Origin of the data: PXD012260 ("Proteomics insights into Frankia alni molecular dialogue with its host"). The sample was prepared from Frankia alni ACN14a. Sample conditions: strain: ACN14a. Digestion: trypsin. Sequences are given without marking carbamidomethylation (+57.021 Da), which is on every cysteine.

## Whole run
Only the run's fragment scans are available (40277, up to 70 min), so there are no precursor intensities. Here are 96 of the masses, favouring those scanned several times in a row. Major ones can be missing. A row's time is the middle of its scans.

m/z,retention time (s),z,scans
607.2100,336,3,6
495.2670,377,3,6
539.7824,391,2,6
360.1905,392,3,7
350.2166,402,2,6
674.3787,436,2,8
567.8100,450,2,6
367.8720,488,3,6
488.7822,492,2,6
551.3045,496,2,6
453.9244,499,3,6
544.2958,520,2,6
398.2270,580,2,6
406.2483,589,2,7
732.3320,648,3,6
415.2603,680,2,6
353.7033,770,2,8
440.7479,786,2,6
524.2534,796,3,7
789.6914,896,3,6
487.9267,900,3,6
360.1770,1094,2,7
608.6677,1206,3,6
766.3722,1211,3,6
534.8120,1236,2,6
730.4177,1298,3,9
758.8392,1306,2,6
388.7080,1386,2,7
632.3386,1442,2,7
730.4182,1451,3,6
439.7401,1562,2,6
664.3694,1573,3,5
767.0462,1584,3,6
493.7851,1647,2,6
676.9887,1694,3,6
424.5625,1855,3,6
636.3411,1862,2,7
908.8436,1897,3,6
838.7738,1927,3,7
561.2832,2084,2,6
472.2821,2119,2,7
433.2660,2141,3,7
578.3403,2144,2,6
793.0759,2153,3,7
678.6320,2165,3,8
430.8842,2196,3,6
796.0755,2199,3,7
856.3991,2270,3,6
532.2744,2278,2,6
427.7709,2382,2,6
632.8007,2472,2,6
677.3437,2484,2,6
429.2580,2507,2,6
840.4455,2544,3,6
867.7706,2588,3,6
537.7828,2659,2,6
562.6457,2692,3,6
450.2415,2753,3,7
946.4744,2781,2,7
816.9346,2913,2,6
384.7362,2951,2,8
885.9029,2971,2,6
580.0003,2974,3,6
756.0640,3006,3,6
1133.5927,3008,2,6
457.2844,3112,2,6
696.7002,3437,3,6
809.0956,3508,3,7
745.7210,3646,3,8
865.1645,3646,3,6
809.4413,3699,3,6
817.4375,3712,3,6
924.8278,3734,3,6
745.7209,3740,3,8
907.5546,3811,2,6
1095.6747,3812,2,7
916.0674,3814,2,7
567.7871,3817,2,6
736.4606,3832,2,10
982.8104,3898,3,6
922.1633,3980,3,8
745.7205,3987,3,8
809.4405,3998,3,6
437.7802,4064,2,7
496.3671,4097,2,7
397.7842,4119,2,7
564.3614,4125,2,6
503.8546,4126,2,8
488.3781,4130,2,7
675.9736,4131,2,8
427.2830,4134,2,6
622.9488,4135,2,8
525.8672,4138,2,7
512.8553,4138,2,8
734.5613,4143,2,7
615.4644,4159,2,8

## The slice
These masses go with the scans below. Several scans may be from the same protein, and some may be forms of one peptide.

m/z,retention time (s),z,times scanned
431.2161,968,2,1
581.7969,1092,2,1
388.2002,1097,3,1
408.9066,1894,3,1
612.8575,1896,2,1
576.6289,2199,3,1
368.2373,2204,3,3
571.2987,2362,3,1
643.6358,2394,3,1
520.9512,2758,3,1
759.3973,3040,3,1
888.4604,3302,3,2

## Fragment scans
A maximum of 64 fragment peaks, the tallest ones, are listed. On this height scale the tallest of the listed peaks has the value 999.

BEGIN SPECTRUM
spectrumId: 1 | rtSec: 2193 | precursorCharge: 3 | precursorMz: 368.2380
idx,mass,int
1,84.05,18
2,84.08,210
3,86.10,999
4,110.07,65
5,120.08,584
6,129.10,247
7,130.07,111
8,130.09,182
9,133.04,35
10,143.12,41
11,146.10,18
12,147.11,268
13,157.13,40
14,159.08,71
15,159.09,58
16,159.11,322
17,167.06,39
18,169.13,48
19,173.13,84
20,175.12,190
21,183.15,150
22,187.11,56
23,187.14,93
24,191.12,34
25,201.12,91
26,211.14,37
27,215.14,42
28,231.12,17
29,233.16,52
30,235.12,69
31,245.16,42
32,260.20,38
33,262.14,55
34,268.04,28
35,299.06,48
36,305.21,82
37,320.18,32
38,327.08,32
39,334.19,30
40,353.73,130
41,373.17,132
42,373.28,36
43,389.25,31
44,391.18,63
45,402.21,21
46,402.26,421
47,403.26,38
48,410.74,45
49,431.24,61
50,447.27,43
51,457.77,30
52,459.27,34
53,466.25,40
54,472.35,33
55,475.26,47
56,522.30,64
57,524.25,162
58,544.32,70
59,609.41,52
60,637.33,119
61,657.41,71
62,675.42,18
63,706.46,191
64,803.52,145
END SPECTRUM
Fragment matches: 84.08 [imm K-NH3], 86.10 [imm L/I], 110.07 [imm H], 129.10 [y1-H2O], 130.09 [y1-NH3], 147.11 [y1], 159.11 [internal SV-CO], 173.13 [a2], 187.11 [internal SV], 187.14 [y3++], 201.12 [b2], 235.12 [internal PH], 260.20 [y2], 305.21 [y5++], 334.19 [internal PHV], 353.73 [y6++], 373.28 [y3], 402.26 [y7++], 431.24 [internal VPPH], 447.27 [internal PHVI], 472.35 [y4], 544.32 [internal PPHVI], 609.41 [y5], 657.41 [internal PPHVIL], 706.46 [y6], 803.52 [y7]
Suggested sequence: LSVPPHVILK
P(correct): 0.99

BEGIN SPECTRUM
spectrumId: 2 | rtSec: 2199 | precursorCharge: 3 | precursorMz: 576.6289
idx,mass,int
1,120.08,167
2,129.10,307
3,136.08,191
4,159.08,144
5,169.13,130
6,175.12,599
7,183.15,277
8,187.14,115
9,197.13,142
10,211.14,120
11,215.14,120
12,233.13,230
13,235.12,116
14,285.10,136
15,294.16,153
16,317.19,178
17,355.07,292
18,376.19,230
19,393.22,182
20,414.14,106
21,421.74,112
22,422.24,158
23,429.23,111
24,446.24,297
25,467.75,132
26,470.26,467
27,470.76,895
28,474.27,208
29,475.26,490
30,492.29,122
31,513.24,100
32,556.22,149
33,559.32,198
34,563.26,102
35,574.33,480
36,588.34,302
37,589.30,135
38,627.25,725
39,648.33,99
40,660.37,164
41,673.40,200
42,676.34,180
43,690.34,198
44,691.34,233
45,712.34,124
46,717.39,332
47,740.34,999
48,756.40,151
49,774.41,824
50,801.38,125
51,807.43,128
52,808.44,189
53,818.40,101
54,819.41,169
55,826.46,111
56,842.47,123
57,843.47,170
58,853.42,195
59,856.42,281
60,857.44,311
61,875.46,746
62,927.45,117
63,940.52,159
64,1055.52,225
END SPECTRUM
Fragment matches: 175.12 [y1], 285.10 [b2], 317.19 [y3], 414.14 [b3], 429.23 [y9-H2O++], 446.24 [y4], 556.22 [b5], 559.32 [y5], 563.26 [b6-CH4SO], 627.25 [b6], 660.37 [y6], 676.34 [b7-CH4SO], 712.34 [a7], 717.39 [y7], 740.34 [b7], 756.40 [y8-H2O], 774.41 [y8], 853.42 [b8], 857.44 [y9-H2O], 875.46 [y9]
Suggested sequence: M(+15.99)HEAAALITGGTLEAAR
P(correct): 0.99

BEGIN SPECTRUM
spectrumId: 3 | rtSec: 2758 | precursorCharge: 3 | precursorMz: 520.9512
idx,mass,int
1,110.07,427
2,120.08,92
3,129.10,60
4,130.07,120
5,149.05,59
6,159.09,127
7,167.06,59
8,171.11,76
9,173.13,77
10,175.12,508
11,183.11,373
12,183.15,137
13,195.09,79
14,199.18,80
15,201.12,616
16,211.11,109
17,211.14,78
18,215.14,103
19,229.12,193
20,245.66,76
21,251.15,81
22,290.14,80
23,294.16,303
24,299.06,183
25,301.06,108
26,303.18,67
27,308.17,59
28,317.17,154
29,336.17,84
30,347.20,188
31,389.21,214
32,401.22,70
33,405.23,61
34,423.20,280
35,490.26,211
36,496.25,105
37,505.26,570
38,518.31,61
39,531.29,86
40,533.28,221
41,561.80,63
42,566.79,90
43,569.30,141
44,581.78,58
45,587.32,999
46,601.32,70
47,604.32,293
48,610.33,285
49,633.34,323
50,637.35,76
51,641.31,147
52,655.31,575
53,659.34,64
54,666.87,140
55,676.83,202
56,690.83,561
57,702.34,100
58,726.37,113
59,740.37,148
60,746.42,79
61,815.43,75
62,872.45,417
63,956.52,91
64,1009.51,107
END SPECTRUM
Fragment matches: 110.07 [imm H], 171.11 [internal GL], 175.12 [y1], 183.15 [internal LP-CO], 195.09 [internal HG], 201.12 [a2], 211.11 [b2-H2O], 211.14 [internal LP], 229.12 [b2], 251.15 [internal LH], 290.14 [y2], 294.16 [y5++], 308.17 [internal LHG], 389.21 [y3], 405.23 [internal PLHG], 423.20 [internal HGLD], 490.26 [y4], 496.25 [y9-H2O++], 505.26 [y9++], 518.31 [internal PLHGL], 561.80 [y10++], 569.30 [y5-H2O], 587.32 [y5], 601.32 [y11-H2O++], 610.33 [y11++], 633.34 [internal PLHGLD], 666.87 [y12++], 702.34 [y6], 746.42 [b7], 815.43 [y7], 872.45 [y8], 956.52 [b9-H2O], 1009.51 [y9]
Suggested sequence: EVLPLHGLDPTVDR
P(correct): 0.99

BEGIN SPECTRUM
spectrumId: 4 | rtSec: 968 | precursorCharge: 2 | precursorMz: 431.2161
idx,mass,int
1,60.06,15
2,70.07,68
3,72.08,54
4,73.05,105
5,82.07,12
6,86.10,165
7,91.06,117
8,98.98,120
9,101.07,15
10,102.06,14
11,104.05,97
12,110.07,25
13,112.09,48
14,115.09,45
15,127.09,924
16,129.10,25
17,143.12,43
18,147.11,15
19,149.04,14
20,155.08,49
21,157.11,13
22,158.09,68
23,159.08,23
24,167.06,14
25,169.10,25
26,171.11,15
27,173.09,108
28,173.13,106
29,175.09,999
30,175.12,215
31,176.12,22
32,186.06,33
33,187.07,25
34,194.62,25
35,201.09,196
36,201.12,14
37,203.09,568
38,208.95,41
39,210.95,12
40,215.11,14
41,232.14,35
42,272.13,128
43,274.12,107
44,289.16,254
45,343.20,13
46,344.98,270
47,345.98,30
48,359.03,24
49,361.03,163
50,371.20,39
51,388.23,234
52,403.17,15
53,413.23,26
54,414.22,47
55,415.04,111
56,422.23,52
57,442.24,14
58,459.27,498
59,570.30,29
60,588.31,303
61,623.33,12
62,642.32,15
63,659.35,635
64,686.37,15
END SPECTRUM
Fragment matches: 72.08 [imm V], 102.06 [imm E], 104.05 [imm M], 112.09 [imm R-NH3], 143.12 [internal AV-CO], 157.11 [y1-H2O], 158.09 [y1-NH3], 171.11 [internal AV], 173.09 [internal AE-CO], 175.09 [a2], 175.12 [y1], 194.62 [y4++], 201.09 [internal AE], 203.09 [b2], 215.11 [y2-NH3], 232.14 [y2], 272.13 [internal AEA], 274.12 [b3], 289.16 [y3], 371.20 [y4-NH3], 388.23 [y4], 403.17 [b4], 442.24 [y5-NH3], 459.27 [y5], 570.30 [y6-H2O], 588.31 [y6], 642.32 [y7-NH3], 659.35 [y7]
Suggested sequence: AMAEAVGGR
P(correct): 0.99

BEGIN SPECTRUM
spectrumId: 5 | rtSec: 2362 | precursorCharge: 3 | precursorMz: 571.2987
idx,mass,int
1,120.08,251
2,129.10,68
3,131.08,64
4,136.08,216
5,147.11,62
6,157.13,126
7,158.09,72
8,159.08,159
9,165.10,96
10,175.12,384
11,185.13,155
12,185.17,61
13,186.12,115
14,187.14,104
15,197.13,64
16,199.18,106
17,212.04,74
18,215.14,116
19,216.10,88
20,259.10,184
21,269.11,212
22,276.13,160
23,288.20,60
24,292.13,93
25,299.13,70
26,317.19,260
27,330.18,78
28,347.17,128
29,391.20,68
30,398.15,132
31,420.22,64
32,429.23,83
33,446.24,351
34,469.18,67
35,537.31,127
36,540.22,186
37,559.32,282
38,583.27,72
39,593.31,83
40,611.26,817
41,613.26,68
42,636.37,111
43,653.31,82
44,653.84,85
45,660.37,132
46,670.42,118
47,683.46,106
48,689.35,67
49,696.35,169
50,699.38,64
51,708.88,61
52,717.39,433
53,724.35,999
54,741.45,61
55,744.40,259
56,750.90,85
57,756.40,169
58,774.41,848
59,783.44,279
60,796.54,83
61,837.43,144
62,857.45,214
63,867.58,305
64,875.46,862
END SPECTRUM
Compared with scan 2, this peptide measures about 15.99 Da lighter. The peaks in common include that scan's y1, y3, y4, y5, y6, y7, y8 and y9. Moved by the same mass: that scan's b2 to 269.11, b3 to 398.15, b5 to 540.22, b6 to 611.26, b7 to 724.35.
Fragment matches: 131.08 [internal TG-CO], 157.13 [internal AL-CO], 158.09 [y1-NH3], 159.08 [internal TG], 175.12 [y1], 185.13 [internal AL], 187.14 [internal IT-CO], 197.13 [internal IT-H2O], 215.14 [internal IT], 216.10 [internal TGG], 269.11 [b2], 317.19 [y3], 398.15 [b3], 429.23 [y9-H2O++], 446.24 [y4], 469.18 [b4], 540.22 [b5], 559.32 [y5], 583.27 [a6], 611.26 [b6], 660.37 [y6], 696.35 [a7], 699.38 [y7-H2O], 717.39 [y7], 724.35 [b7], 756.40 [y8-H2O], 774.41 [y8], 837.43 [b8], 857.45 [y9-H2O], 875.46 [y9]
Suggested sequence: MHEAAALITGGTLEAAR
P(correct): 0.99
Apparently also in the isolation window: GSNVFVYQVK [z=2] - 147.11 [y1], 259.10 [b3], 537.31 [y4], 636.37 [y5], 783.44 [y6]

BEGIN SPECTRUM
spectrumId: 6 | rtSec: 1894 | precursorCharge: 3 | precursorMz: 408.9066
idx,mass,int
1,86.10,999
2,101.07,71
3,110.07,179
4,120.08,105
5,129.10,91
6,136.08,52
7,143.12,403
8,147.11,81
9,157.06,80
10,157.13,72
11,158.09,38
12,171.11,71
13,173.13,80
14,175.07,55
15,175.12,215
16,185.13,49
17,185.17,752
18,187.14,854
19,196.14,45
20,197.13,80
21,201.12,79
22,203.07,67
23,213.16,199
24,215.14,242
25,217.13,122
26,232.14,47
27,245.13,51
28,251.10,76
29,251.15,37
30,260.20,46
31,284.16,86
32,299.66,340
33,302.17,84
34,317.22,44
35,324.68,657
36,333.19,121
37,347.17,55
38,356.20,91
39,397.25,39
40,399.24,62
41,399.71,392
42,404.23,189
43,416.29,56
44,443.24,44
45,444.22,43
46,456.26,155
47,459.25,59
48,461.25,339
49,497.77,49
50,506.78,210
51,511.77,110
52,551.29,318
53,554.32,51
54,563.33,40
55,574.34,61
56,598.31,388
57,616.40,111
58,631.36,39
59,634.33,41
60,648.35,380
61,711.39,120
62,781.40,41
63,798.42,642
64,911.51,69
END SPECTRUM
Fragment matches: 86.10 [imm L/I], 101.07 [imm Q], 110.07 [imm H], 158.09 [y1-NH3], 173.13 [internal IS-CO], 175.12 [y1], 185.17 [a2], 187.14 [internal LT-CO], 197.13 [internal LT-H2O], 201.12 [internal IS], 213.16 [b2], 215.14 [internal LT], 232.14 [y2], 251.15 [internal LH], 284.16 [internal TIS-H2O], 299.66 [y5++], 302.17 [internal TIS], 333.19 [y3], 356.20 [y6++], 399.71 [y7++], 443.24 [y4-H2O], 444.22 [y4-NH3], 456.26 [y8++], 461.25 [y4], 497.77 [y9-H2O++], 506.78 [y9++], 554.32 [y10-H2O++], 563.33 [y10++], 598.31 [y5], 711.39 [y6], 781.40 [y7-NH3], 798.42 [y7], 911.51 [y8]
Suggested sequence: VLTISLHQTGR
P(correct): 0.99

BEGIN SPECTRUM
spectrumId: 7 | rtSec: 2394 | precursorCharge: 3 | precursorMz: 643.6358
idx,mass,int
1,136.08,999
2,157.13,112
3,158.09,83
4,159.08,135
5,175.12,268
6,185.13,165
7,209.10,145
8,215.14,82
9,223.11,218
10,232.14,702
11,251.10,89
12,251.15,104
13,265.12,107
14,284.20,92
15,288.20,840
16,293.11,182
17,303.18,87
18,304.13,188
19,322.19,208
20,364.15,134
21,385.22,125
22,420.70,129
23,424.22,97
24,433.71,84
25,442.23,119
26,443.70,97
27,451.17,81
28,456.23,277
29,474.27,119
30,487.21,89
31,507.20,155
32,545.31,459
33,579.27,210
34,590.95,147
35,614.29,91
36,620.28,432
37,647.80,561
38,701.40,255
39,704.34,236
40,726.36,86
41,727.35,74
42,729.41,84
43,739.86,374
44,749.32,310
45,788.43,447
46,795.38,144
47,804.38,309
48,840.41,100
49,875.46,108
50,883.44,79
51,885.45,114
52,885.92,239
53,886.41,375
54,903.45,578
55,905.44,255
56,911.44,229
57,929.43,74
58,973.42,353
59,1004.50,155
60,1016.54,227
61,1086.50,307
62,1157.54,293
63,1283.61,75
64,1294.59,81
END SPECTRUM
Fragment matches: 136.08 [imm Y], 157.13 [internal AL-CO], 158.09 [y1-NH3], 159.08 [b2], 175.12 [y1], 185.13 [internal AL], 209.10 [internal HA], 223.11 [internal SY-CO], 232.14 [y2], 251.10 [internal SY], 251.15 [internal LH], 265.12 [internal YE-CO], 293.11 [internal YE], 304.13 [b3-H2O], 322.19 [internal ALH], 364.15 [internal YEA], 443.70 [y7++], 487.21 [y8++], 507.20 [y4], 579.27 [y10++], 590.95 [y15+++], 620.28 [y5], 647.80 [y11++], 704.34 [y12++], 739.86 [y13++], 749.32 [y6], 795.38 [y14-H2O++], 804.38 [y14++], 885.92 [y15++], 929.43 [y16++], 973.42 [y8], 1086.50 [y9], 1157.54 [y10], 1294.59 [y11]
Suggested sequence: ASYEALHALSHELCDGR
P(correct): 0.99
Apparently also in the isolation window: LDRPPM(+15.99)NALDSGVAADLR [z=3] - 288.20 [y2], 385.22 [b3], 474.27 [y4], 545.31 [y5], 701.40 [y7], 726.36 [b6], 788.43 [y8], 840.41 [b7], 903.45 [y9], 911.44 [b8], 1016.54 [y10], 1283.61 [b12]

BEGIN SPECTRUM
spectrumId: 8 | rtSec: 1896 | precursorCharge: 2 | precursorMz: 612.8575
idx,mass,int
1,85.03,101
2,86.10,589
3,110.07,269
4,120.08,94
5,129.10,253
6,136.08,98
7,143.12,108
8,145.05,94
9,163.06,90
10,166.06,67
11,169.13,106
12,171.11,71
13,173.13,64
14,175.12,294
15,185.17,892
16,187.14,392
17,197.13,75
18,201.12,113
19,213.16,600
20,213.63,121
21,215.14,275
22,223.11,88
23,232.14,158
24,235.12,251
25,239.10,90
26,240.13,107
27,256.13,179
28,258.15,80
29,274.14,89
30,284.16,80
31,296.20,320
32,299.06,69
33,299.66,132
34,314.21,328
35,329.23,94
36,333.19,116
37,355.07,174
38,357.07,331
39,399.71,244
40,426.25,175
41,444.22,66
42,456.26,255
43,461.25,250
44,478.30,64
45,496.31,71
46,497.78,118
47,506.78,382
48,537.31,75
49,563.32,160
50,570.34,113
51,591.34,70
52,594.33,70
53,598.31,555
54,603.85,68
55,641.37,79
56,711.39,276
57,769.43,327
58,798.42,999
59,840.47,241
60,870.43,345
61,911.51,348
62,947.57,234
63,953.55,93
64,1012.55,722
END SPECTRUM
Same neutral mass as scan 6, at another charge and at about the same time. Shared peaks include that scan's y5++, y6, y7, y7++, y8, y8++, y9++ and y10++.
Fragment matches: 86.10 [imm L/I], 110.07 [imm H], 173.13 [internal IS-CO], 175.12 [y1], 185.17 [a2], 187.14 [internal LT-CO], 197.13 [internal LT-H2O], 201.12 [internal IS], 213.16 [b2], 215.14 [internal LT], 232.14 [y2], 296.20 [b3-H2O], 299.66 [y5++], 314.21 [b3], 333.19 [y3], 399.71 [y7++], 444.22 [y4-NH3], 456.26 [y8++], 461.25 [y4], 496.31 [b5-H2O], 497.78 [y9-H2O++], 506.78 [y9++], 563.32 [y10++], 598.31 [y5], 603.85 [precursor-H2O++], 711.39 [y6], 798.42 [y7], 911.51 [y8], 1012.55 [y9]
Suggested sequence: VLTISLHQTGR
P(correct): 0.99
Apparently also in the isolation window: SSVLAGAAPQAVR [z=2] - 274.14 [b3], 570.34 [y5], 641.37 [y6], 769.43 [y8], 840.47 [y9], 953.55 [y10]

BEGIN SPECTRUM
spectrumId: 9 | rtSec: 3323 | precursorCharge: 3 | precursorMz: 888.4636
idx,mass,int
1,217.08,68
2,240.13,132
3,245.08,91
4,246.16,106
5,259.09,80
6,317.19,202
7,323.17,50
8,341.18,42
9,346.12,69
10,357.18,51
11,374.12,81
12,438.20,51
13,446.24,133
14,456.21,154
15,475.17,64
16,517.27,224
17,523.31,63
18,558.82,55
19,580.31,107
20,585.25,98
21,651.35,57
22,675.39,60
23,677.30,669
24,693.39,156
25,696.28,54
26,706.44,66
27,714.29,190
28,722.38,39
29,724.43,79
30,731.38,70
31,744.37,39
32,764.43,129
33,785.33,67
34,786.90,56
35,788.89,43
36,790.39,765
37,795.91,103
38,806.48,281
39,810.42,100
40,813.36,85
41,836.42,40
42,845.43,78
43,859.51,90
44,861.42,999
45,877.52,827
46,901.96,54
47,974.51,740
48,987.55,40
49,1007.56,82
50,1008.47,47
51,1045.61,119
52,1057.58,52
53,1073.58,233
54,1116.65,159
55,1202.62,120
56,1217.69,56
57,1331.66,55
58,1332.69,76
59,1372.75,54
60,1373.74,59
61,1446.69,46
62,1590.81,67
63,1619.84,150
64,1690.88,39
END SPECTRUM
Fragment matches: 217.08 [internal TD], 240.13 [b4++], 245.08 [internal DE], 246.16 [y2], 259.09 [internal EE], 317.19 [y3], 341.18 [internal PAAT], 346.12 [internal TDE], 374.12 [internal DEE], 446.24 [y4], 456.21 [internal PAATD], 475.17 [internal TDEE], 517.27 [y5], 523.31 [b10++], 558.82 [b11++], 580.31 [b5], 585.25 [internal PAATDE], 675.39 [b6-H2O], 677.30 [y6], 693.39 [b6], 722.38 [b14-H2O++], 731.38 [b14++], 786.90 [b15-H2O++], 790.39 [y7], 795.91 [b15++], 806.48 [b7], 845.43 [b16++], 859.51 [b8-H2O], 861.42 [y8], 877.52 [b8], 974.51 [y9], 1045.61 [b10], 1073.58 [y10], 1116.65 [b11], 1202.62 [y11], 1217.69 [b12], 1331.66 [y12], 1446.69 [y13], 1590.81 [b15]
Suggested sequence: LIDHTLLAPAATDEEVLALCAEAAR
P(correct): 0.99

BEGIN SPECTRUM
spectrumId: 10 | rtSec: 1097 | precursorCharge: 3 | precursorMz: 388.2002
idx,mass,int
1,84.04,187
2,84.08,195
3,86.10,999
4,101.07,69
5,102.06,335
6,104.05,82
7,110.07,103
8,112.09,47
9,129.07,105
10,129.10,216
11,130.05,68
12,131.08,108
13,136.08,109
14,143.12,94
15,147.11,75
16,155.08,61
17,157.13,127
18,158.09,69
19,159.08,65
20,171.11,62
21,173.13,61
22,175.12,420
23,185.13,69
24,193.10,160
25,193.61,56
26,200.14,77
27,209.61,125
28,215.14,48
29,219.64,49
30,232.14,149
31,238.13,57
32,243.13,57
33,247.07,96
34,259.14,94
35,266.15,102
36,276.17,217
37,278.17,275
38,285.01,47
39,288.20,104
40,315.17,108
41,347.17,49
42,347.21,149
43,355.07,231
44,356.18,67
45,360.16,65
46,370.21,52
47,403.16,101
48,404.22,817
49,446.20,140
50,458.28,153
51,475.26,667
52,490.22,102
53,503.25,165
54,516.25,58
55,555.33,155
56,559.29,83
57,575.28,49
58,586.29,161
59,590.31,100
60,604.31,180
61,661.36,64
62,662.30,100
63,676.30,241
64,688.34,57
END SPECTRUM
Fragment matches: 84.04 [imm E-H2O], 84.08 [imm K-NH3], 86.10 [imm L/I], 101.07 [internal AG-CO], 102.06 [imm E], 104.05 [imm M], 112.09 [imm R-NH3], 129.07 [internal AG], 158.09 [y1-NH3], 175.12 [y1], 193.61 [y4-H2O++], 200.14 [b2], 215.14 [internal LE-CO], 238.13 [y5++], 243.13 [internal LE], 247.07 [internal DM], 259.14 [y2-NH3], 276.17 [y2], 315.17 [b3], 347.21 [y3], 360.16 [internal DML], 404.22 [y4], 446.20 [b4], 475.26 [y5], 559.29 [b5], 586.29 [y6-H2O], 604.31 [y6], 688.34 [b6]
Suggested sequence: AKDMLEAGATR
P(correct): 0.99

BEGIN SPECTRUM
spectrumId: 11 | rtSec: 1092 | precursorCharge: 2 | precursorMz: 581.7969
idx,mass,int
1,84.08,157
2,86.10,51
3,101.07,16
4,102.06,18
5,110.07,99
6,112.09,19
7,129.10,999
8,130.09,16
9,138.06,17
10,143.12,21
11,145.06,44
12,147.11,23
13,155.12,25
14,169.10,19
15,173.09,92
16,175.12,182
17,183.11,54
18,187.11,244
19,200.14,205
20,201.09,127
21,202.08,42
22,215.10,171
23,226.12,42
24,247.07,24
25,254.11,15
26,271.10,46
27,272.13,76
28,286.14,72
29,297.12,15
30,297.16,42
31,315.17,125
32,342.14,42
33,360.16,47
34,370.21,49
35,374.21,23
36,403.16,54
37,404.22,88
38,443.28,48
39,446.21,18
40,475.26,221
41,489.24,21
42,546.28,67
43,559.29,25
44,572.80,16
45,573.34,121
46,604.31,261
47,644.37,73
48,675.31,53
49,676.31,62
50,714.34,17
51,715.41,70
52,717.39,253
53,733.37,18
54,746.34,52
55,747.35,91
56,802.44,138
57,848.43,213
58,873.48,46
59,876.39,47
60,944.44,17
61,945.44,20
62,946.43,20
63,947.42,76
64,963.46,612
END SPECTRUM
Same neutral mass as scan 10, in a different charge state and at about the same time. Recurring here: that scan's b2, b3, b4, b5, y1, y4, y5 and y6.
Fragment matches: 84.08 [imm K-NH3], 86.10 [imm L/I], 102.06 [imm E], 112.09 [imm R-NH3], 173.09 [internal AT], 175.12 [y1], 183.11 [b2-NH3], 200.14 [b2], 201.09 [internal EA], 247.07 [internal DM], 297.16 [b3-H2O], 315.17 [b3], 360.16 [internal DML], 404.22 [y4], 446.21 [b4], 475.26 [y5], 546.28 [y10++], 559.29 [b5], 604.31 [y6], 717.39 [y7], 848.43 [y8], 945.44 [y9-H2O], 946.43 [y9-NH3], 963.46 [y9]
Suggested sequence: AKDMLEAGATR
P(correct): 0.99
Apparently also in the isolation window: SGGSASAAPLTSR [z=2] - 145.06 [b2], 573.34 [y5], 644.37 [y6], 715.41 [y7], 802.44 [y8], 873.48 [y9]

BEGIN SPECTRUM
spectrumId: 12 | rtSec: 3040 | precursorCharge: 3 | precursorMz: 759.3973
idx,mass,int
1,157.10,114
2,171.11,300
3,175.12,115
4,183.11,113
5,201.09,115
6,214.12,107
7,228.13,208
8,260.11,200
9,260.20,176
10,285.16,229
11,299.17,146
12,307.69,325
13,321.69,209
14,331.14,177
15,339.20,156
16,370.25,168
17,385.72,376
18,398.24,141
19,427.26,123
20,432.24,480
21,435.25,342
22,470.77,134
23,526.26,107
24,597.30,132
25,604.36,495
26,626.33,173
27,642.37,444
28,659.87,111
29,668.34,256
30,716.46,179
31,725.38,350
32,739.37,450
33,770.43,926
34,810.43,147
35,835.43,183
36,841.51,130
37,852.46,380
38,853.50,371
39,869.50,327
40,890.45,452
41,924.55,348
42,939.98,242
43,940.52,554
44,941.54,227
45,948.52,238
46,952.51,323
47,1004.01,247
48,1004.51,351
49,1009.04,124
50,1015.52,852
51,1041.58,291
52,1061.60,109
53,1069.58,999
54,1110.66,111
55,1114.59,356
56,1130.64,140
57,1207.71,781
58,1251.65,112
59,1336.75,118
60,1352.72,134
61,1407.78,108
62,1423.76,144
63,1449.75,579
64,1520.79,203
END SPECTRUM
Fragment matches: 171.11 [b2], 175.12 [y1], 214.12 [internal GVG], 228.13 [internal VGA], 285.16 [internal GVGA], 331.14 [internal AVC], 370.25 [a5], 398.24 [b5], 526.26 [y4], 597.30 [y5], 626.33 [y11++], 668.34 [y6], 725.38 [y13++], 739.37 [y7], 810.43 [y15++], 835.43 [y8-NH3], 852.46 [y8], 890.45 [y16++], 939.98 [y17++], 1004.01 [y19++], 1004.51 [y19++ iso1], 1015.52 [y9], 1114.59 [y10], 1251.65 [y11], 1449.75 [y13], 1520.79 [y14]
Suggested sequence: LGVGAVCVAPTHVYLAAASTYR
P(correct): 0.99
Apparently also in the isolation window: RFQPIQVAEPSVAHTIEILK [z=3] - 260.20 [y2], 432.24 [b3], 642.37 [b5], 770.43 [b6], 869.50 [b7], 924.55 [y8], 1069.58 [b9], 1207.71 [y11], 1336.75 [y12], 1407.78 [y13], 1423.76 [b13]

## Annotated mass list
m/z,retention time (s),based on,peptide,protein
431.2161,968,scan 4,AMAEAVGGR,deoC
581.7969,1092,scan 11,AKDMLEAGATR,deoC
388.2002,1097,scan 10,AKDMLEAGATR,deoC
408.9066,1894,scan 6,VLTISLHQTGR,acuC
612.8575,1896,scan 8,VLTISLHQTGR,acuC
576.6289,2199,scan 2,M(+15.99)HEAAALITGGTLEAAR,acuC
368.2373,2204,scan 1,LSVPPHVILK,deoC
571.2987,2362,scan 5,MHEAAALITGGTLEAAR,acuC
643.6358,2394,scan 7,ASYEALHALSHELCDGR,acuC
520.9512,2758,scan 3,EVLPLHGLDPTVDR,acuC
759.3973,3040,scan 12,LGVGAVCVAPTHVYLAAASTYR,deoC
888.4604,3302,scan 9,LIDHTLLAPAATDEEVLALCAEAAR,deoC

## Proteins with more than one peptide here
- Scans 1, 4, 9, 10, 11 and 12: 5 peptides of Deoxyribose-phosphate aldolase (deoC, Q0RRG0). These scans cover residues 9-55, 123-132, 179-187 and 202-212 of its 227 residues.
- Scans 2, 3, 5, 6, 7 and 8: 4 peptides of Acetoin utilization protein AcuC (acuC, Q0RDY9). These scans cover residues 114-130, 202-212, 293-309 and 409-422 of its 422 residues.